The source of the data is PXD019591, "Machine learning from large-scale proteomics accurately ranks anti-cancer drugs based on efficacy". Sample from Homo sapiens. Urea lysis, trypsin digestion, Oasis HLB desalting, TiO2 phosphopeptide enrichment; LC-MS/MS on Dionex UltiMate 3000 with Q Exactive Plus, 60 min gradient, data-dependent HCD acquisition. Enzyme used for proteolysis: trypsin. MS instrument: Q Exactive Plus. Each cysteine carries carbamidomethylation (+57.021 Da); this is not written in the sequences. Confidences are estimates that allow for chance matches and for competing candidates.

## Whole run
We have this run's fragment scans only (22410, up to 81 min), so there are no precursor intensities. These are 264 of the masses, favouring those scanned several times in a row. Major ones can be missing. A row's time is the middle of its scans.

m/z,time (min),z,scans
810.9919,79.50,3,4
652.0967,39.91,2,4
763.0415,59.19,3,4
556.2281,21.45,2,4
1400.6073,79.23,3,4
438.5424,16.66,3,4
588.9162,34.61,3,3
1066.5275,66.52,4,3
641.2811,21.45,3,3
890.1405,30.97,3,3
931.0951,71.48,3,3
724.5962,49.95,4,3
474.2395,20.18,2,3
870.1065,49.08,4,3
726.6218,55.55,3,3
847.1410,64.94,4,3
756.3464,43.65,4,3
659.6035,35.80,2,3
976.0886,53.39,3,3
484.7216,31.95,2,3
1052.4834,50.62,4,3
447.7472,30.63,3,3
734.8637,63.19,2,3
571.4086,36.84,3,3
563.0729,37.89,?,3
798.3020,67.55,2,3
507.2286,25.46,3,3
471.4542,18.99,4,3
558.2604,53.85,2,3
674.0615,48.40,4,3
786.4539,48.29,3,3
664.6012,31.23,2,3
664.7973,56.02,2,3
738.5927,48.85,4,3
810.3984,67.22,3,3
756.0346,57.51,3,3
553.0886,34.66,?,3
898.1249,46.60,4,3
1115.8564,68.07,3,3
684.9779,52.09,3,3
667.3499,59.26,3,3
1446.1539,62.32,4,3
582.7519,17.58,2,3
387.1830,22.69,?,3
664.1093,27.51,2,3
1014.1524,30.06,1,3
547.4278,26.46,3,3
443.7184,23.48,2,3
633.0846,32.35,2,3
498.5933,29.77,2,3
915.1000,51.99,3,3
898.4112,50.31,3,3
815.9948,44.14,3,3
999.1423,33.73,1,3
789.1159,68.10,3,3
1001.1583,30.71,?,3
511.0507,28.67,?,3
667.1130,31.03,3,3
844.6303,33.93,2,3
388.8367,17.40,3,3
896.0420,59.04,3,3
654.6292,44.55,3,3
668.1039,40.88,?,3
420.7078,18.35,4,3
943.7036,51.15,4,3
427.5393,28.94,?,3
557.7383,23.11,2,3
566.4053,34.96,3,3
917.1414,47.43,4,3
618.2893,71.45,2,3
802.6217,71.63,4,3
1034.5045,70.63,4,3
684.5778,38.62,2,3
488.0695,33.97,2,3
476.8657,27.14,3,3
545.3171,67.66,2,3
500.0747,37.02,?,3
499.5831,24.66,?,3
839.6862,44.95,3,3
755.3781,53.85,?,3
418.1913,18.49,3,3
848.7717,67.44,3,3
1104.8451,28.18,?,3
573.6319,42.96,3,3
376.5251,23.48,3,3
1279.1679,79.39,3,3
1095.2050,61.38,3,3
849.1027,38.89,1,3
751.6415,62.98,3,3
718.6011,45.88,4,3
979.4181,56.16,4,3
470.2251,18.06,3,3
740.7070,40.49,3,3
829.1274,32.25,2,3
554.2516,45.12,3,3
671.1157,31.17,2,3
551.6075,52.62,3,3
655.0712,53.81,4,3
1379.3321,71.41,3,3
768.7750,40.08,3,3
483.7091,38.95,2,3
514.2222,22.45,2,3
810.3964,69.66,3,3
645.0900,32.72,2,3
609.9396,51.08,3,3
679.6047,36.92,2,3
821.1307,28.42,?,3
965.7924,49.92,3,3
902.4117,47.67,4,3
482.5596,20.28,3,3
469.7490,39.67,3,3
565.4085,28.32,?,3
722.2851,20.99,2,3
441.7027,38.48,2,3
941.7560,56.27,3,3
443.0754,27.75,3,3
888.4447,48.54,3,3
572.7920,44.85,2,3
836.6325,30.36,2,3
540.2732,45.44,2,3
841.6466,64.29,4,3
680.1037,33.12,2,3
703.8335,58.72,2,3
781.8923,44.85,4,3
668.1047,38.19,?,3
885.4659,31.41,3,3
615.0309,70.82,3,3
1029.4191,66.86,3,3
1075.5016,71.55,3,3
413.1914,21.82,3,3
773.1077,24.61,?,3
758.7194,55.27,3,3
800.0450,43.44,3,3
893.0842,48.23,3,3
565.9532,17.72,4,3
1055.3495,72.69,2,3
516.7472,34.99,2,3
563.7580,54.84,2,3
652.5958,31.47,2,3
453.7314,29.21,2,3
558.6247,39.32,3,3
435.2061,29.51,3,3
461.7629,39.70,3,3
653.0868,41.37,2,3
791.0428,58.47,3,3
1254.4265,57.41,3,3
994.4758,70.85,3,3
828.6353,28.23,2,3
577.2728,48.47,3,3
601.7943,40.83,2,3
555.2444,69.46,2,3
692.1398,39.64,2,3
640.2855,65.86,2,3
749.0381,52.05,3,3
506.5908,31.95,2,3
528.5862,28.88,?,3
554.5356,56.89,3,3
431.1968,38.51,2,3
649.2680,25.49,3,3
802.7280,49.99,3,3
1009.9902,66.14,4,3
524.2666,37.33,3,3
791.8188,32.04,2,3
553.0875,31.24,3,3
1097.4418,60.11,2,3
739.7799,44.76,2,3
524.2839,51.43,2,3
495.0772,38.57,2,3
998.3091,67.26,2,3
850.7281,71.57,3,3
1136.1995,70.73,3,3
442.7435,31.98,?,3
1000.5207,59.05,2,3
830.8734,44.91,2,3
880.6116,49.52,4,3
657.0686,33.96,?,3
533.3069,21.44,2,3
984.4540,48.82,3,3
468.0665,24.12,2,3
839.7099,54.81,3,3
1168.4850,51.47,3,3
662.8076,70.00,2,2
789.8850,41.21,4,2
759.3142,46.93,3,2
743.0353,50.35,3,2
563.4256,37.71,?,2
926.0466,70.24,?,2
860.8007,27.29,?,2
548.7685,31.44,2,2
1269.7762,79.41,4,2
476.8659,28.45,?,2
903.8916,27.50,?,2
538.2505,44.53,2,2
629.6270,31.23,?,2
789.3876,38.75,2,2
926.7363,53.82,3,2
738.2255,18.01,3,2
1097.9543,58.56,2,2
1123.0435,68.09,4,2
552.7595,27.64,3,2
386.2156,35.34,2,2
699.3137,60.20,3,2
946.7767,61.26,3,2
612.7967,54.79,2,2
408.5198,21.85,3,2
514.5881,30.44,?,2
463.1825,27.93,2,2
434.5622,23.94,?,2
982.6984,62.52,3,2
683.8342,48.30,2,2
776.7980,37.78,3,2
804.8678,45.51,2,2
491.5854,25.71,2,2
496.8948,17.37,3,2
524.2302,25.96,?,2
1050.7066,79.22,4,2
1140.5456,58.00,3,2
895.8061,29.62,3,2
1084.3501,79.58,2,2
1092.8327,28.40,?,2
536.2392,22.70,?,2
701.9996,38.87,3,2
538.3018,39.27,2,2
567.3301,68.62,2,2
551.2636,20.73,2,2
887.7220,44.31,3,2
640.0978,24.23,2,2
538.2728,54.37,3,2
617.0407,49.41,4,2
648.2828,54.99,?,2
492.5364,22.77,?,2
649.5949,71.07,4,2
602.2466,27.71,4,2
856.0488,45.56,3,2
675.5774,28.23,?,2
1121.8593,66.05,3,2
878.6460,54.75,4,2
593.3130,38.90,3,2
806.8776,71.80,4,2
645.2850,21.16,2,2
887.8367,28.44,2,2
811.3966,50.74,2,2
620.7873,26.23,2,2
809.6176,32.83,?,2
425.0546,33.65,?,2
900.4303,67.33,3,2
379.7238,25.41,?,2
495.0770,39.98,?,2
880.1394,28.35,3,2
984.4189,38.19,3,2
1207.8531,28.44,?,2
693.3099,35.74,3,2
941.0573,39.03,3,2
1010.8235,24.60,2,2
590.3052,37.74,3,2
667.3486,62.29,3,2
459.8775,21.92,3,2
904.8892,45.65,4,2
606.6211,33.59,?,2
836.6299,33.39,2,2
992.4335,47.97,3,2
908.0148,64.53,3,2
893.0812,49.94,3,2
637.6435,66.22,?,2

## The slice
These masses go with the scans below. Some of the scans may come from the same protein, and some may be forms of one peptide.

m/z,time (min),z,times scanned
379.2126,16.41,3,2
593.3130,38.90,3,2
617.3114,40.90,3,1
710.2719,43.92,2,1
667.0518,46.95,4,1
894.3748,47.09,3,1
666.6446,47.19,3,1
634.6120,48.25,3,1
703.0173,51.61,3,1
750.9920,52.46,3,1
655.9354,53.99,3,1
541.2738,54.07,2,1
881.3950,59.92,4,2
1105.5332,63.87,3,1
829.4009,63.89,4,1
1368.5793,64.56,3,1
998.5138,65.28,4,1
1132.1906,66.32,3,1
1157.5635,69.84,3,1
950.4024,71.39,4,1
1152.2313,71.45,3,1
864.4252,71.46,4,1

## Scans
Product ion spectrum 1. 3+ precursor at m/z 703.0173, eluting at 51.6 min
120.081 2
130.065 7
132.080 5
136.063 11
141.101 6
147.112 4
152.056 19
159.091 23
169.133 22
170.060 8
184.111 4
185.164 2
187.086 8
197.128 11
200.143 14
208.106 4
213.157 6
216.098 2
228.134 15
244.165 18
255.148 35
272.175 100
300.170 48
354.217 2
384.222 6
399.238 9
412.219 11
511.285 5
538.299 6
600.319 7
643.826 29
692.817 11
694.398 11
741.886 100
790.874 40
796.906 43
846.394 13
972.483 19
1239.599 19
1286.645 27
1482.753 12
Peak labels:
y1: 147.11
y2: 244.17
y13^2: 692.82
y15^2: 790.87
b2: 300.17
b3: 399.24
y4-H3PO4: 384.22
y6-H3PO4: 538.30
y7-H3PO4: 694.40
y9-H3PO4: 972.48
y13-H3PO4: 1286.65
y13-H3PO4^2: 643.83
y15-H3PO4: 1482.75
y15-H3PO4^2: 741.89
y16-NH3^2: 846.39
a2: 272.18
int(PV-CO): 169.13
int(IV-CO): 185.16
int(PV): 197.13
int(IV): 213.16
int(SGA): 216.10
int(VQ): 228.13
int(QPVS): 412.22
int(PVSGAV): 511.29
imm(W): 159.09
Possible peptides:
- WIVQPVSGAVYDRPGAS(ph)PK, 0.98
Protein: Nuclear pore complex protein Nup160 (NUP160, Q12769)

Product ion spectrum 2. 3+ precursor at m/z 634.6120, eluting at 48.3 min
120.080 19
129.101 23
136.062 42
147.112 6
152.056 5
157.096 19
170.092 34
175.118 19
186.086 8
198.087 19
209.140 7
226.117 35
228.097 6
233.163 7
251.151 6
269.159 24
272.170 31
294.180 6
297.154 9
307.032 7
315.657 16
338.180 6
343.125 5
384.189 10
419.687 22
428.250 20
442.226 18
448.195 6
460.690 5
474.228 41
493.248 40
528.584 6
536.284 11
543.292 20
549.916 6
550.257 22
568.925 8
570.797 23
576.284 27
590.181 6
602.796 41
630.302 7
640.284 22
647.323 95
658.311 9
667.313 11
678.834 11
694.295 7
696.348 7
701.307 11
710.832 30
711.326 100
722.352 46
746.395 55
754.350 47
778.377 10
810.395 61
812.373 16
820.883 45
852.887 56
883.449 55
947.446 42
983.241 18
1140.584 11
Peak labels:
y1: 175.12
y4: 493.25
y5: 640.28
y6: 711.33
y7: 810.40
y8: 947.45
y8^2: 474.23
y11^2: 602.80
y12^2: 667.31
y13^2: 710.83
y14^2: 754.35
b2: 157.10
y5-CH4SO: 576.28
y6-CH4SO: 647.32
y6-NH3: 694.30
y7-CH4SO: 746.40
y8-CH4SO: 883.45
y8-CH4SO^2: 442.23
y11-CH4SO: 1140.58
y11-CH4SO^2: 570.80
y12-H2O^2: 658.31
y13-CH4SO^2: 678.83
y14-CH4SO^2: 722.35
y17-H3PO4^2: 852.89
b3-H3PO4: 226.12
b4-H3PO4: 297.15
b5-H3PO4: 384.19
a2: 129.10
int(IH): 251.15
int(SIH): 338.18
imm(F): 120.08
Possible peptides:
- VGS(ph)ASSEGSIHVAM(ox)GNFR, 0.95
Protein: RAS protein activator like-3 (RASAL3, Q86YV0)

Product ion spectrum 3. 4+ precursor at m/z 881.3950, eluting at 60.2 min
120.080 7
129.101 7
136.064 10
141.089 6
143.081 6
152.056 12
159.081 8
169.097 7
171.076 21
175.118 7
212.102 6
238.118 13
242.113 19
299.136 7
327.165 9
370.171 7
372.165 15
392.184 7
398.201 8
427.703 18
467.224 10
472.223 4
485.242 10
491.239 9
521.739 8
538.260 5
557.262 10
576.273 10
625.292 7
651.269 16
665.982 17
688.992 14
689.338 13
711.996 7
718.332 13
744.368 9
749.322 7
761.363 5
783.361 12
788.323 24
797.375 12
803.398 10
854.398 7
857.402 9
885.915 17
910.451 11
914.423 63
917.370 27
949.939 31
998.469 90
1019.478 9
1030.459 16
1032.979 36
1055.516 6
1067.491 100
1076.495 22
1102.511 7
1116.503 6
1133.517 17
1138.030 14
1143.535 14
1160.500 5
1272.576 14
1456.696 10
Peak labels:
y1: 175.12
y4: 491.24
y5: 651.27
y6: 788.32
y7: 917.37
y8: 1030.46
y9: 1143.54
y10: 1272.58
y12: 1456.70
y15^2: 857.40
y16^2: 885.92
y17^2: 914.42
y18^2: 949.94
y19^2: 998.47
y19^3: 665.98
y20-H3PO4^2: 1032.98
y21-H3PO4^2: 1076.50
b2-H2O: 171.08
b3-H2O: 242.11
b10-H2O: 797.38
int(AA): 143.08
int(AP): 169.10
int(APSA): 327.17
int(PSAAA): 398.20
Possible peptides:
- STAPSAAASASASAAASS(ph)PAGGGAEALELLEHCGVCR, 0.60
- S(ph)TAPSAAASASASAAASSPAGGGAEALELLEHCGVCR, 0.10
- STAPSAAAS(ph)ASASAAASSPAGGGAEALELLEHCGVCR, 0.05
These differ only in where the modification sits.
Protein: Transcription intermediary factor 1-beta (TRIM28, Q13263), if the peptide is right

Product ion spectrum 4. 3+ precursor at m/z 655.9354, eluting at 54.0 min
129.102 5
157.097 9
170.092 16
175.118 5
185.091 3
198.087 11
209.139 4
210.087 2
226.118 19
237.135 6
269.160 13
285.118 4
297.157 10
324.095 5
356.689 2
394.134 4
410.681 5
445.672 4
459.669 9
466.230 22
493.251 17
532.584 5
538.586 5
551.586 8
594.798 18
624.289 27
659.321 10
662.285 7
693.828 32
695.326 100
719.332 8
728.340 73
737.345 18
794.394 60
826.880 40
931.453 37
Against scan 2, the neutral mass is about 63.97 Da heavier. Shared peaks include scan 2's b2, y1 and y4.
Peak labels:
y1: 175.12
y4: 493.25
y5: 624.29
y6: 695.33
y7: 794.39
y8: 931.45
y8^2: 466.23
y11^2: 594.80
y12^2: 659.32
b2: 157.10
b3: 324.10
y13-H3PO4^2: 693.83
y14-H3PO4^2: 737.35
b3-H3PO4: 226.12
b4-H3PO4: 297.16
a2: 129.10
int(HV-CO): 209.14
int(HV): 237.14
Possible peptides:
- VGS(ph)ASS(ph)EGSIHVAMGNFR, 0.95
- VGS(ph)AS(ph)SEGSIHVAMGNFR, 0.05
These differ only in where the modification sits.
Protein: RAS protein activator like-3 (RASAL3, Q86YV0)

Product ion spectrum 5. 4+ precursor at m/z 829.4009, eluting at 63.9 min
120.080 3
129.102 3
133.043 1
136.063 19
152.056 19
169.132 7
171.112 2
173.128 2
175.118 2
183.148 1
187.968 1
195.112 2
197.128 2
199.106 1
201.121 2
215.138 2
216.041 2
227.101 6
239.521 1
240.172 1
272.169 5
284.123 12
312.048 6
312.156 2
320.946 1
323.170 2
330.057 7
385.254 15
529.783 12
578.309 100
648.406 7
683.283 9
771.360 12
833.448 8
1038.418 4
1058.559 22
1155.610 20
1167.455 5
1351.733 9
Peak labels:
y1: 175.12
y2: 272.17
y3: 385.25
y7: 833.45
y9: 1058.56
y9^2: 529.78
y10: 1155.61
y10^2: 578.31
y12: 1351.73
b2: 215.14
y5-H2O^2: 323.17
b2-H2O: 197.13
b3-H2O: 312.16
int(GL): 171.11
int(PP): 195.11
int(EP-CO): 199.11
int(EP): 227.10
int(PEG): 284.12
imm(Y(ph)): 216.04
Possible peptides:
- LTDPKEDPIY(ph)DEPEGLAPVPPQGLYDLPR, 0.80
- LT(ph)DPKEDPIYDEPEGLAPVPPQGLYDLPR, 0.05
These differ only in where the modification sits.
Protein: Docking protein 1 (DOK1, Q99704)

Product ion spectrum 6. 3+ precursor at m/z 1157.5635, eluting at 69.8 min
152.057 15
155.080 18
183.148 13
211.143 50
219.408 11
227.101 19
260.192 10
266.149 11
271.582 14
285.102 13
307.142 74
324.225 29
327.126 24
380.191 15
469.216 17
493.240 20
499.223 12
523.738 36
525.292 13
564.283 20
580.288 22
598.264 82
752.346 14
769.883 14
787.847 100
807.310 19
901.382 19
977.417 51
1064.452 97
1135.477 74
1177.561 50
Peak labels:
y2: 307.14
y4: 493.24
y5: 564.28
y6: 807.31
y8: 977.42
y9: 1064.45
y10: 1135.48
y14^2: 787.85
b2: 285.10
b4: 469.22
b5: 598.26
b7: 752.35
b11: 1177.56
b10-H2O^2: 523.74
b11-H2O^2: 580.29
int(PG): 155.08
int(LP-CO): 183.15
int(LP): 211.14
int(EP): 227.10
int(LPL): 324.23
int(PND): 327.13
int(PGPQ): 380.19
Possible peptides:
- M(ox)HLAEPGPQSLPLLLGPEPNDLASGLY(ph)ASVCK, 0.90
Protein: Docking protein 3 (DOK3, Q7L591)

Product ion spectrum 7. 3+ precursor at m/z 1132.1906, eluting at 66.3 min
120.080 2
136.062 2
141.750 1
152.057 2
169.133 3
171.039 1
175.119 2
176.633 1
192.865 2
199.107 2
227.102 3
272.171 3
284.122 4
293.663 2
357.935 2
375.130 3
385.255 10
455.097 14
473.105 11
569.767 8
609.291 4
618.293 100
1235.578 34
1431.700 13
Peak labels:
y1: 175.12
y2: 272.17
y3: 385.26
y9^2: 569.77
y10: 1235.58
y10^2: 618.29
y12: 1431.70
y10-H2O^2: 609.29
int(EP-CO): 199.11
int(EP): 227.10
int(PEG): 284.12
Possible peptides:
- LT(ph)DPKEDPIYDEPEGLAPVPPQGLY(ph)DLPR, 0.30
- LTDPKEDPIY(ph)DEPEGLAPVPPQGLY(ph)DLPR, 0.30
These differ only in where the modification sits.
Protein: Docking protein 1 (DOK1, Q99704), if the peptide is right

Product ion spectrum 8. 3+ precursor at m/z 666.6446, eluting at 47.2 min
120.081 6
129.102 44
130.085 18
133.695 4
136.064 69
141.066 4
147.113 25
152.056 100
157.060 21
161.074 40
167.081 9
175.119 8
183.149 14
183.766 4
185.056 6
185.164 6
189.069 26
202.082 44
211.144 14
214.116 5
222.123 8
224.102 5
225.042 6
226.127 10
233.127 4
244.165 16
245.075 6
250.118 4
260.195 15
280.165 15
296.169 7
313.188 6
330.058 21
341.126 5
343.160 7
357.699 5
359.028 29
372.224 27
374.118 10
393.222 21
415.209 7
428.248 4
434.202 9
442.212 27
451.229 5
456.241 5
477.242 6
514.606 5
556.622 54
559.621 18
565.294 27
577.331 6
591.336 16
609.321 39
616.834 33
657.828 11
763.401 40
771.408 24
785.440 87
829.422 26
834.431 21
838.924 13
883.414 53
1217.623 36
Peak labels:
y1: 147.11
y2: 260.20
y5: 577.33
y6^2: 357.70
y7: 829.42
y7^2: 415.21
y10: 1217.62
y10^2: 609.32
y13^2: 771.41
b2: 189.07
y1-H2O: 129.10
y1-NH3: 130.09
y5-H2O^2: 280.17
y11-NH3^2: 657.83
a2: 161.07
Possible peptides:
- GMTS(ph)PINPYKDHMSVLK, 0.85
- GMT(ph)SPINPYKDHMSVLK, 0.10
These differ only in where the modification sits.
Protein: Zinc finger E-box-binding homeobox 2 (ZEB2, O60315)

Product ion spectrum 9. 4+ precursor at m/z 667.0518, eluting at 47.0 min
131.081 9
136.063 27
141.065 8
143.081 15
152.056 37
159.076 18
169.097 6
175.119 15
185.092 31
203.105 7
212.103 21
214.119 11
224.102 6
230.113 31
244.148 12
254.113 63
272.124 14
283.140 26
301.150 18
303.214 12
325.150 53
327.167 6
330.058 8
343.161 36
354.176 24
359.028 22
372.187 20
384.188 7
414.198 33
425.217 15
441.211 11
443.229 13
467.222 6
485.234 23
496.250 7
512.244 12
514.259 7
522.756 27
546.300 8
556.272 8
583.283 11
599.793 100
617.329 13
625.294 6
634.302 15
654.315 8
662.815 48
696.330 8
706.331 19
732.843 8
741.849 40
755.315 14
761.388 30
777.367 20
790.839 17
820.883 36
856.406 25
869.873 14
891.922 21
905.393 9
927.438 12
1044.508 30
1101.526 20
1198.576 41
Peak labels:
y1: 175.12
y2: 303.21
y5: 546.30
y8: 761.39
y11: 1044.51
y11^2: 522.76
y12: 1101.53
y13: 1198.58
y13^2: 599.79
y16^2: 755.32
y17^2: 790.84
y19^2: 869.87
y20^2: 905.39
b2: 185.09
b3: 272.12
b4: 343.16
b5: 414.20
b6: 485.23
b7: 556.27
b11: 856.41
y14-H3PO4^2: 634.30
y15-H3PO4^2: 662.82
y16-H3PO4^2: 706.33
y17-H3PO4^2: 741.85
y18-H3PO4^2: 777.37
y19-H3PO4^2: 820.88
y21-H3PO4^2: 891.92
b3-H2O: 254.11
b4-H2O: 325.15
b6-H2O: 467.22
b8-H2O: 625.29
b9-H2O: 696.33
int(AS-CO): 131.08
int(AS-H2O): 141.07
int(AA): 143.08
int(AS): 159.08
int(GPG): 212.10
int(AAA): 214.12
int(ASA): 230.11
int(ASAA): 301.15
int(GGEK): 372.19
Possible peptides:
- (ac)-AASAAAASAAAASAASGS(ph)PGPGEGSAGGEKR, 0.99
Protein: Transcription intermediary factor 1-beta (TRIM28, Q13263)

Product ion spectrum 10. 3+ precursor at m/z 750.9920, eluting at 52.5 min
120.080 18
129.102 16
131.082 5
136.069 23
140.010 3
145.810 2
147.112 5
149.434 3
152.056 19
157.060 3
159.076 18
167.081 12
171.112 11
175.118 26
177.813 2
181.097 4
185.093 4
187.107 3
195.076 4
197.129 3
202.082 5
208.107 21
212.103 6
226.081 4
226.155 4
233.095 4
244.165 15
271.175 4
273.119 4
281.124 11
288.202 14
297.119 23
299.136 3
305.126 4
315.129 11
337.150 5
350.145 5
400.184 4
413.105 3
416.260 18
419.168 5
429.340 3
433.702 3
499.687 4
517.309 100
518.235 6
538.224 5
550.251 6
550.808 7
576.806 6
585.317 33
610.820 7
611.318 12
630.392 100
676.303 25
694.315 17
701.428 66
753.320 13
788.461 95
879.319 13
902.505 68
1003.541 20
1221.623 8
Peak labels:
y1: 175.12
y2: 288.20
y3: 416.26
y4: 517.31
y5: 630.39
y6: 701.43
y7: 788.46
y8: 902.51
y9: 1003.54
y10^2: 550.81
b2: 159.08
b4: 413.11
y2-NH3: 271.18
y11-H3PO4^2: 585.32
b4-H3PO4: 315.13
b9-H2O: 879.32
a2: 131.08
int(SV): 187.11
int(NS): 202.08
int(PN): 212.10
int(NSA): 273.12
int(PNS-H2O): 281.12
int(PNS): 299.14
int(PTNS): 400.18
Possible peptides:
- TGSS(ph)PNSVSSS(ph)PTNSAITQLR, 0.60
- TGS(ph)SPNSVSSS(ph)PTNSAITQLR, 0.15
These differ only in where the modification sits.
Protein: Zinc finger E-box-binding homeobox 2 (ZEB2, O60315), if the peptide is right

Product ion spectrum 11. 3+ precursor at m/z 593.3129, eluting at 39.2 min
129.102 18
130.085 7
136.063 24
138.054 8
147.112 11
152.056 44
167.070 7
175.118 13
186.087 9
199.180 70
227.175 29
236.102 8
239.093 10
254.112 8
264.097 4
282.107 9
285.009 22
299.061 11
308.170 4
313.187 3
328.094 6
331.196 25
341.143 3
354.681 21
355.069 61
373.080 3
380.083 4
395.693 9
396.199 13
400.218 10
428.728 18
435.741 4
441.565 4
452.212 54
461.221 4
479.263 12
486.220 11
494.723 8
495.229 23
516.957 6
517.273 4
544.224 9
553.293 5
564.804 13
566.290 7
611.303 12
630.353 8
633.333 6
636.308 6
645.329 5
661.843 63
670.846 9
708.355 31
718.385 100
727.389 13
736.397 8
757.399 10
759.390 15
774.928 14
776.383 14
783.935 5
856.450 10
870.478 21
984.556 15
Peak labels: -
Possible peptides: unassigned

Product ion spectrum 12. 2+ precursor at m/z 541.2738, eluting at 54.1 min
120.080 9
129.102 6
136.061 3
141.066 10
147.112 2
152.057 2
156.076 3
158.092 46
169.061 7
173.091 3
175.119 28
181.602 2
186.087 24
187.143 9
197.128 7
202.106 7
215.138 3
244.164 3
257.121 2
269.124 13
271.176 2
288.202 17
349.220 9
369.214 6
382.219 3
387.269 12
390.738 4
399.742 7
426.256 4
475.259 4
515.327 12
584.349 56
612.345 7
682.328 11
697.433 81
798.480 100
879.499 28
Peak labels:
y1: 175.12
y2: 288.20
y3: 387.27
y4: 515.33
y5: 682.33
b2: 186.09
y2-NH3: 271.18
y5-H3PO4: 584.35
y6-H3PO4: 697.43
y6-H3PO4^2: 349.22
y7-H3PO4: 798.48
y7-H3PO4^2: 399.74
b2-NH3: 169.06
b3-H2O: 269.12
a2: 158.09
int(AT): 173.09
int(TL-CO): 187.14
int(TL-H2O): 197.13
int(TL): 215.14
Possible peptides:
- NATLS(ph)QVLR, 0.99
Protein: Protein FAM114A2 (FAM114A2, Q9NRY5)

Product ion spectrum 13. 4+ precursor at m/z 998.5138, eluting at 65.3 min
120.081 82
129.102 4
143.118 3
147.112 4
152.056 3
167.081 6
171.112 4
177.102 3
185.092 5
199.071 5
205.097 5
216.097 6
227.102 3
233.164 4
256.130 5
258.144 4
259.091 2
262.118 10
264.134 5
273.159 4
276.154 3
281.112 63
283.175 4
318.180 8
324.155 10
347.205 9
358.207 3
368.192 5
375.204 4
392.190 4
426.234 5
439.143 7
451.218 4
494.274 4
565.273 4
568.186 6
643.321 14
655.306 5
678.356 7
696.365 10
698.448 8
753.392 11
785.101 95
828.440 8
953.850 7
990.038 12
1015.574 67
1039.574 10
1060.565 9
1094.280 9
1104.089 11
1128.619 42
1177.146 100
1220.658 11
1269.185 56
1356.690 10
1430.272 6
Peak labels:
y1: 147.11
y2: 276.15
y6: 698.45
y18^2: 1015.57
y20^2: 1128.62
y21^2: 1177.15
y21^3: 785.10
y22^2: 1220.66
y23^2: 1269.19
y27^2: 1430.27
y27^3: 953.85
b3: 216.10
y1-H2O: 129.10
y2-H2O: 258.14
b5-H2O: 368.19
b9-H2O: 696.37
b10-H2O: 753.39
b17-H3PO4: 1356.69
int(LG-CO): 143.12
int(PS-H2O): 167.08
int(LG): 171.11
int(PS): 185.09
int(PE): 227.10
int(APS): 256.13
int(PPE): 324.16
imm(F): 120.08
Possible peptides:
- GGTLGGGTLGPPS(ph)PPGAPSPPEPGGEIELVFRPHPLLVEK, 0.65
- GGTLGGGT(ph)LGPPSPPGAPSPPEPGGEIELVFRPHPLLVEK, 0.25
These differ only in where the modification sits.
Protein: E3 ubiquitin-protein ligase RING1 (RING1, Q06587)

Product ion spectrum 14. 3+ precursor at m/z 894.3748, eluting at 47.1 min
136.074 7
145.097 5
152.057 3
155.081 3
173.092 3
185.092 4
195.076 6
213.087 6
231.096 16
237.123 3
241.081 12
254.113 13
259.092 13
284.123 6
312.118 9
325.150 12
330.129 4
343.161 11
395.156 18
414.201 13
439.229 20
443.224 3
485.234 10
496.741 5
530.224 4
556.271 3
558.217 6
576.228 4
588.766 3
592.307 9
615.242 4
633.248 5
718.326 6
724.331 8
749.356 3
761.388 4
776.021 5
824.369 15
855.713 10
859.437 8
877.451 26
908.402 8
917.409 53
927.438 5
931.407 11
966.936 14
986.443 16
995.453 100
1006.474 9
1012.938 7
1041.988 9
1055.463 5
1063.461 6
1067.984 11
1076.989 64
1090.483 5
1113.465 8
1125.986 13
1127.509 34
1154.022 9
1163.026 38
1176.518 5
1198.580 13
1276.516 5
Peak labels:
y6: 592.31
y8: 877.45
y8^2: 439.23
y9^2: 496.74
y19^2: 1125.99
b2: 259.09
b3: 330.13
y8-H2O: 859.44
y10-NH3: 1090.48
y11-H3PO4^2: 588.77
y13-H3PO4^2: 724.33
y15-H3PO4^2: 824.37
y16-H3PO4^2: 917.41
y17-H3PO4^2: 966.94
y18-H3PO4^2: 995.45
y19-H3PO4^2: 1076.99
y20-H3PO4^2: 1127.51
y21-H3PO4^2: 1163.03
b2-H2O: 241.08
b3-H2O: 312.12
b5-H2O: 576.23
b6-H2O: 633.25
a2: 231.10
int(AT-CO): 145.10
int(AT-H2O): 155.08
int(AT): 173.09
int(PS): 185.09
imm(Y): 136.07
Possible peptides:
- EEATYGVWAERDS(ph)DDERPSFGGK, 0.99
Protein: Tuftelin-interacting protein 11 (TFIP11, Q9UBB9)

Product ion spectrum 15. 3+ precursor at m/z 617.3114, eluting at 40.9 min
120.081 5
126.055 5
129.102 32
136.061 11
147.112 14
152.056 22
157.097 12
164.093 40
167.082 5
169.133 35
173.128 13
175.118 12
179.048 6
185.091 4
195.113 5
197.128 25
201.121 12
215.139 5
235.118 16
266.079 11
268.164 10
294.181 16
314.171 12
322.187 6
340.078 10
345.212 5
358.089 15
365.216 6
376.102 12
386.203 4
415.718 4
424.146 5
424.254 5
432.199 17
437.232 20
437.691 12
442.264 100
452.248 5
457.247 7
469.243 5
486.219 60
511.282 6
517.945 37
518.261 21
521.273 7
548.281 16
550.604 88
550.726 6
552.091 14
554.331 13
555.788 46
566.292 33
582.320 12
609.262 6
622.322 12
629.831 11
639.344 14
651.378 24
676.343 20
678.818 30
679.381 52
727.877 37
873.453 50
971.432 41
Peak labels:
y1: 147.11
y3: 345.21
y4: 442.26
y5: 609.26
y7^2: 437.69
y8: 971.43
y8^2: 486.22
y13^2: 678.82
y16^3: 550.60
b2: 201.12
y1-H2O: 129.10
y4-H2O: 424.25
y5-H3PO4: 511.28
y6-H3PO4: 639.34
y8-H3PO4: 873.45
y8-H3PO4^2: 437.23
y13-H3PO4^2: 629.83
a2: 173.13
int(PVA): 268.16
int(PPV): 294.18
int(PPVA): 365.22
int(PPVAS): 452.25
Possible peptides:
- LSPPVASGGIPHQS(ph)PPTK, 0.99
Protein: Msx2-interacting protein (SPEN, Q96T58)

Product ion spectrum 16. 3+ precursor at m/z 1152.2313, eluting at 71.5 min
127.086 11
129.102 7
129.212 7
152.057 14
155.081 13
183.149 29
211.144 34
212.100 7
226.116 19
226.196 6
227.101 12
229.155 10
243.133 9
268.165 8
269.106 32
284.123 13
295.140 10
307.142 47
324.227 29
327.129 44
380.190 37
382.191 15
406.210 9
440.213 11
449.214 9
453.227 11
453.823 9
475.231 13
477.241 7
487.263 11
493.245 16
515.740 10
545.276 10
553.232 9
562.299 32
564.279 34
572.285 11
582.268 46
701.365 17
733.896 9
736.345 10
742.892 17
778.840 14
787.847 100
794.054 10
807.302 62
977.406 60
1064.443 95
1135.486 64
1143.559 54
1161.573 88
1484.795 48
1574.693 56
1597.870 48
Relative to scan 6, this peptide measures about 16.00 Da lighter. The peaks in common include scan 6's y2, y4, y5, y6, y8, y9, y10 and y14^2. Moved by the same mass: that scan's b2 to 269.11, b4 to 453.23, b5 to 582.27, b7 to 736.35, b11 to 1161.57.
Peak labels:
y2: 307.14
y3: 406.21
y4: 493.25
y5: 564.28
y6: 807.30
y8: 977.41
y9: 1064.44
y10: 1135.49
y14: 1574.69
y14^2: 787.85
b2: 269.11
b3: 382.19
b4: 453.23
b5: 582.27
b7: 736.35
b11: 1161.57
b14: 1484.80
b14^2: 742.89
b15: 1597.87
y1-H2O: 129.10
y4-H2O: 475.23
y14-H2O^2: 778.84
b10-H2O^2: 515.74
b11-H2O: 1143.56
b11-H2O^2: 572.29
b14-H2O^2: 733.90
int(PG-CO): 127.09
int(PG): 155.08
int(LP-CO): 183.15
int(LP): 211.14
int(PN): 212.10
int(PQ): 226.12
int(EP): 227.10
int(LGP): 268.17
int(EPG): 284.12
int(LPL): 324.23
int(PND): 327.13
int(PGPQ): 380.19
int(PNDL): 440.21
Possible peptides:
- MHLAEPGPQSLPLLLGPEPNDLASGLY(ph)ASVCK, 0.99
Protein: Docking protein 3 (DOK3, Q7L591)

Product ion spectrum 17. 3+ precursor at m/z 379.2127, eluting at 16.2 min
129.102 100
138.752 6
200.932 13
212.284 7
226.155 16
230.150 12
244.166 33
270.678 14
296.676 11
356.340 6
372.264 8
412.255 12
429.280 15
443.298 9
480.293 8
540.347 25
Peak labels:
y2: 244.17
y3: 372.26
y4: 443.30
y5: 540.35
y5^2: 270.68
b4: 429.28
y1-H2O: 129.10
y2-H2O: 226.16
b4-NH3: 412.26
Possible peptides:
- KATKS(ph)PAKPK, 0.95
- KAT(ph)KSPAKPK, 0.05
These differ only in where the modification sits.
Protein: Histone H1.5 (H1-5, P16401)

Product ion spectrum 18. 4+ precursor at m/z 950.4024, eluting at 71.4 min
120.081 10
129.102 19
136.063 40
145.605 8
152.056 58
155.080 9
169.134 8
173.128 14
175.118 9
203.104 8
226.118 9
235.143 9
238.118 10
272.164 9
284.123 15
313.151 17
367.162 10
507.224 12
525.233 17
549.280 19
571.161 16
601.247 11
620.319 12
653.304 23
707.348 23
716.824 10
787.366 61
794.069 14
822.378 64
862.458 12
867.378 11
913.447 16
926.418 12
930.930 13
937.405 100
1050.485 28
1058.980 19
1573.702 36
Peak labels:
y1: 175.12
y4: 549.28
y5: 620.32
y6: 707.35
y7: 822.38
y8: 937.41
y9: 1050.49
y12^2: 653.30
y16: 1573.70
y16^2: 787.37
b3: 272.16
int(PG): 155.08
int(APG): 226.12
int(PEG): 284.12
int(SAPG): 313.15
Possible peptides:
- LASPS(ph)GS(ph)TSS(ph)GLEVVAPEGTSAPGGGPGTLDDSATICR, 0.15
- LASPS(ph)GS(ph)TS(ph)SGLEVVAPEGTSAPGGGPGTLDDSATICR, 0.10
- LAS(ph)PS(ph)GS(ph)TSSGLEVVAPEGTSAPGGGPGTLDDSATICR, 0.10
- LASPS(ph)GST(ph)S(ph)SGLEVVAPEGTSAPGGGPGTLDDSATICR, 0.05
These differ only in where the modification sits.
Protein: Transcription intermediary factor 1-beta (TRIM28, Q13263), if the peptide is right

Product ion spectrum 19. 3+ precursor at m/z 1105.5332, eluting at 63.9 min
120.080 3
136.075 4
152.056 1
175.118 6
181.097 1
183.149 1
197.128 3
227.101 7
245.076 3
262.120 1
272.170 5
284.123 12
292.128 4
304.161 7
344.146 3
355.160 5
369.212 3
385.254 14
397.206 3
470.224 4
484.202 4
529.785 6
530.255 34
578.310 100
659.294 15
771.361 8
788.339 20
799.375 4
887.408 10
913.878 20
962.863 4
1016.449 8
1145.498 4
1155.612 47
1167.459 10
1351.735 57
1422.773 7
Peak labels:
y1: 175.12
y2: 272.17
y3: 385.25
y9^2: 529.79
y10: 1155.61
y10^2: 578.31
y12: 1351.74
y13: 1422.77
b7: 799.38
b2-H2O: 197.13
b13-H2O^2: 788.34
int(EP): 227.10
int(ED): 245.08
int(PEG): 284.12
int(PEGL): 397.21
int(DPKE): 470.22
imm(Y): 136.08
Possible peptides:
- LTDPKEDPIY(ph)DEPEGLAPVPPQGLYDLPR, 0.80
- LT(ph)DPKEDPIYDEPEGLAPVPPQGLYDLPR, 0.10
These differ only in where the modification sits.
Protein: Docking protein 1 (DOK1, Q99704)

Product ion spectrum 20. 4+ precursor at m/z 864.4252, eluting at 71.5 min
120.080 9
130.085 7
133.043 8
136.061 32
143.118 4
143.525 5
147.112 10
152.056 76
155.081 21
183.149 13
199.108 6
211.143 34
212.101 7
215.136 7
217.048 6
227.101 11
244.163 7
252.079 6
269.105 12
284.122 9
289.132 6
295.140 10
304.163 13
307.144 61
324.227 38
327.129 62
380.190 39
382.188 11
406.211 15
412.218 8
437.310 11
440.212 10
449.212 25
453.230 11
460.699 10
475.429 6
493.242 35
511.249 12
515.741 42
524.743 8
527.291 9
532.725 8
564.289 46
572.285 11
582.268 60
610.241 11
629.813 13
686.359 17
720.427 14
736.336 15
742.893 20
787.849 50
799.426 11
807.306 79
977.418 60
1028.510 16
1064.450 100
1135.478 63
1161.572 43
Same neutral mass as scan 16, at another charge and at about the same time. Recurring here: scan 16's y3, y4, y5, y6, y8, y9, y10 and y14^2.
Peak labels:
y1: 147.11
y2: 307.14
y3: 406.21
y4: 493.24
y5: 564.29
y6: 807.31
y7^2: 460.70
y8: 977.42
y9: 1064.45
y9^2: 532.73
y10: 1135.48
y14^2: 787.85
b2: 269.11
b3: 382.19
b4: 453.23
b5: 582.27
b7: 736.34
b10^2: 524.74
b11: 1161.57
b12^2: 629.81
b13^2: 686.36
b14^2: 742.89
b15^2: 799.43
y1-NH3: 130.09
y2-H2O: 289.13
b10-H2O^2: 515.74
b11-H2O^2: 572.29
int(PG): 155.08
int(LP-CO): 183.15
int(EP-CO): 199.11
int(LP): 211.14
int(PN): 212.10
int(EP): 227.10
int(EPG): 284.12
int(LPL): 324.23
int(PND): 327.13
int(PGPQ): 380.19
int(LPLL): 437.31
int(PNDL): 440.21
int(PNDLA): 511.25
imm(C(cam)): 133.04
Possible peptides:
- MHLAEPGPQSLPLLLGPEPNDLASGLY(ph)ASVCK, 0.99
Protein: Docking protein 3 (DOK3, Q7L591)

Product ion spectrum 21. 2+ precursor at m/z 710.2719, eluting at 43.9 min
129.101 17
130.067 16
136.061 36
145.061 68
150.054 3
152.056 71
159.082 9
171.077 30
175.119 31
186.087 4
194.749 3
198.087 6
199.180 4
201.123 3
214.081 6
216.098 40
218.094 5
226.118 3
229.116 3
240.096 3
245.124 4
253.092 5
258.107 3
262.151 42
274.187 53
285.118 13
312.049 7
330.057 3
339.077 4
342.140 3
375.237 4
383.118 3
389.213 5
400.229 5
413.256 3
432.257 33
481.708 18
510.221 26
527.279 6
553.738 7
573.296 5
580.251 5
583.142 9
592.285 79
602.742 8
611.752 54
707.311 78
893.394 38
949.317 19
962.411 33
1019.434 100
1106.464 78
Peak labels:
y1: 175.12
y2: 262.15
y3: 375.24
y4: 432.26
y5: 592.29
y6: 707.31
y7: 893.39
b2: 145.06
b3: 216.10
y2-NH3: 245.12
y8-H3PO4: 962.41
y8-H3PO4^2: 481.71
y9-H3PO4: 1019.43
y9-H3PO4^2: 510.22
y10-H3PO4: 1106.46
y10-H3PO4^2: 553.74
b3-H2O: 198.09
b4-H2O: 285.12
b5-H2O: 342.14
int(LS): 201.12
Possible peptides:
- SGASGS(ph)WDCGLSR, 0.99
Protein: Docking protein 1 (DOK1, Q99704)

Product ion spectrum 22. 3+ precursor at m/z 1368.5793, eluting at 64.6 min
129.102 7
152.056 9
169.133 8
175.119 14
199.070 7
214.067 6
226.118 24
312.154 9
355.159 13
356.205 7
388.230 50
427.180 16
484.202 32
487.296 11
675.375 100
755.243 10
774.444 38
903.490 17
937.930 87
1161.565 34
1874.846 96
Peak labels:
y1: 175.12
y3: 388.23
y4: 487.30
y6: 675.38
y7: 774.44
y8: 903.49
y10: 1161.57
y16: 1874.85
y16^2: 937.93
int(PQ): 226.12
int(PVD): 312.15
int(PQE): 355.16
int(PVDD): 427.18
int(PQEE): 484.20
Possible peptides:
- ENDSSEEVDVFQGSS(ph)PVDDIPQEETEEEEVSTVNVR, 0.30
- ENDS(ph)SEEVDVFQGSSPVDDIPQEETEEEEVSTVNVR, 0.10
- ENDSS(ph)EEVDVFQGSSPVDDIPQEETEEEEVSTVNVR, 0.10
- ENDSSEEVDVFQGS(ph)SPVDDIPQEETEEEEVSTVNVR, 0.05
These differ only in where the modification sits.
Protein: Sister chromatid cohesion protein PDS5 homolog B (PDS5B, Q9NTI5), if the peptide is right

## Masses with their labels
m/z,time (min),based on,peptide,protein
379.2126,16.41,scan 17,KATKS(ph)PAKPK (site uncertain),H1-5
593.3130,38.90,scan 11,unknown,-
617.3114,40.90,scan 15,LSPPVASGGIPHQS(ph)PPTK,SPEN
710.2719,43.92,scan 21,SGASGS(ph)WDCGLSR,DOK1
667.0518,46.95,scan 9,(ac)-AASAAAASAAAASAASGS(ph)PGPGEGSAGGEKR,TRIM28
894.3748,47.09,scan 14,EEATYGVWAERDS(ph)DDERPSFGGK,TFIP11
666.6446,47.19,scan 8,GMTS(ph)PINPYKDHMSVLK (site uncertain),ZEB2
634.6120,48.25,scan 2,VGS(ph)ASSEGSIHVAM(ox)GNFR,RASAL3
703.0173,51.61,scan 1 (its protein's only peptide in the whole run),WIVQPVSGAVYDRPGAS(ph)PK,NUP160 (rests on one peptide)
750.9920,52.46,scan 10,TGSS(ph)PNSVSSS(ph)PTNSAITQLR (uncertain),"ZEB2, if the peptide is right"
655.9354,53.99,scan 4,VGS(ph)ASS(ph)EGSIHVAMGNFR (site uncertain),RASAL3
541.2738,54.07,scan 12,NATLS(ph)QVLR,FAM114A2
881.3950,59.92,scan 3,STAPSAAASASASAAASS(ph)PAGGGAEALELLEHCGVCR (uncertain),"TRIM28, if the peptide is right"
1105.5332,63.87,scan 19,LTDPKEDPIY(ph)DEPEGLAPVPPQGLYDLPR (site uncertain),DOK1
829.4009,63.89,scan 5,LTDPKEDPIY(ph)DEPEGLAPVPPQGLYDLPR (site uncertain),DOK1
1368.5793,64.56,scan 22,ENDSSEEVDVFQGSS(ph)PVDDIPQEETEEEEVSTVNVR (only a guess),"PDS5B, if the peptide is right"
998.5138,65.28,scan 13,GGTLGGGTLGPPS(ph)PPGAPSPPEPGGEIELVFRPHPLLVEK (site uncertain),RING1
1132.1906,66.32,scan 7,LT(ph)DPKEDPIYDEPEGLAPVPPQGLY(ph)DLPR (only a guess),"DOK1, if the peptide is right"
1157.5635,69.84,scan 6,M(ox)HLAEPGPQSLPLLLGPEPNDLASGLY(ph)ASVCK,DOK3
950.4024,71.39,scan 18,LASPS(ph)GS(ph)TSS(ph)GLEVVAPEGTSAPGGGPGTLDDSATICR (only a guess),"TRIM28, if the peptide is right"
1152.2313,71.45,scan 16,MHLAEPGPQSLPLLLGPEPNDLASGLY(ph)ASVCK,DOK3
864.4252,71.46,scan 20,MHLAEPGPQSLPLLLGPEPNDLASGLY(ph)ASVCK,DOK3

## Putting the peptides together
- Scans 5, 19 and 21: 2 peptides of Docking protein 1 (DOK1, Q99704). These scans cover residues 353-381 and 455-467 of its 481 residues. Scan 7 may belong here too.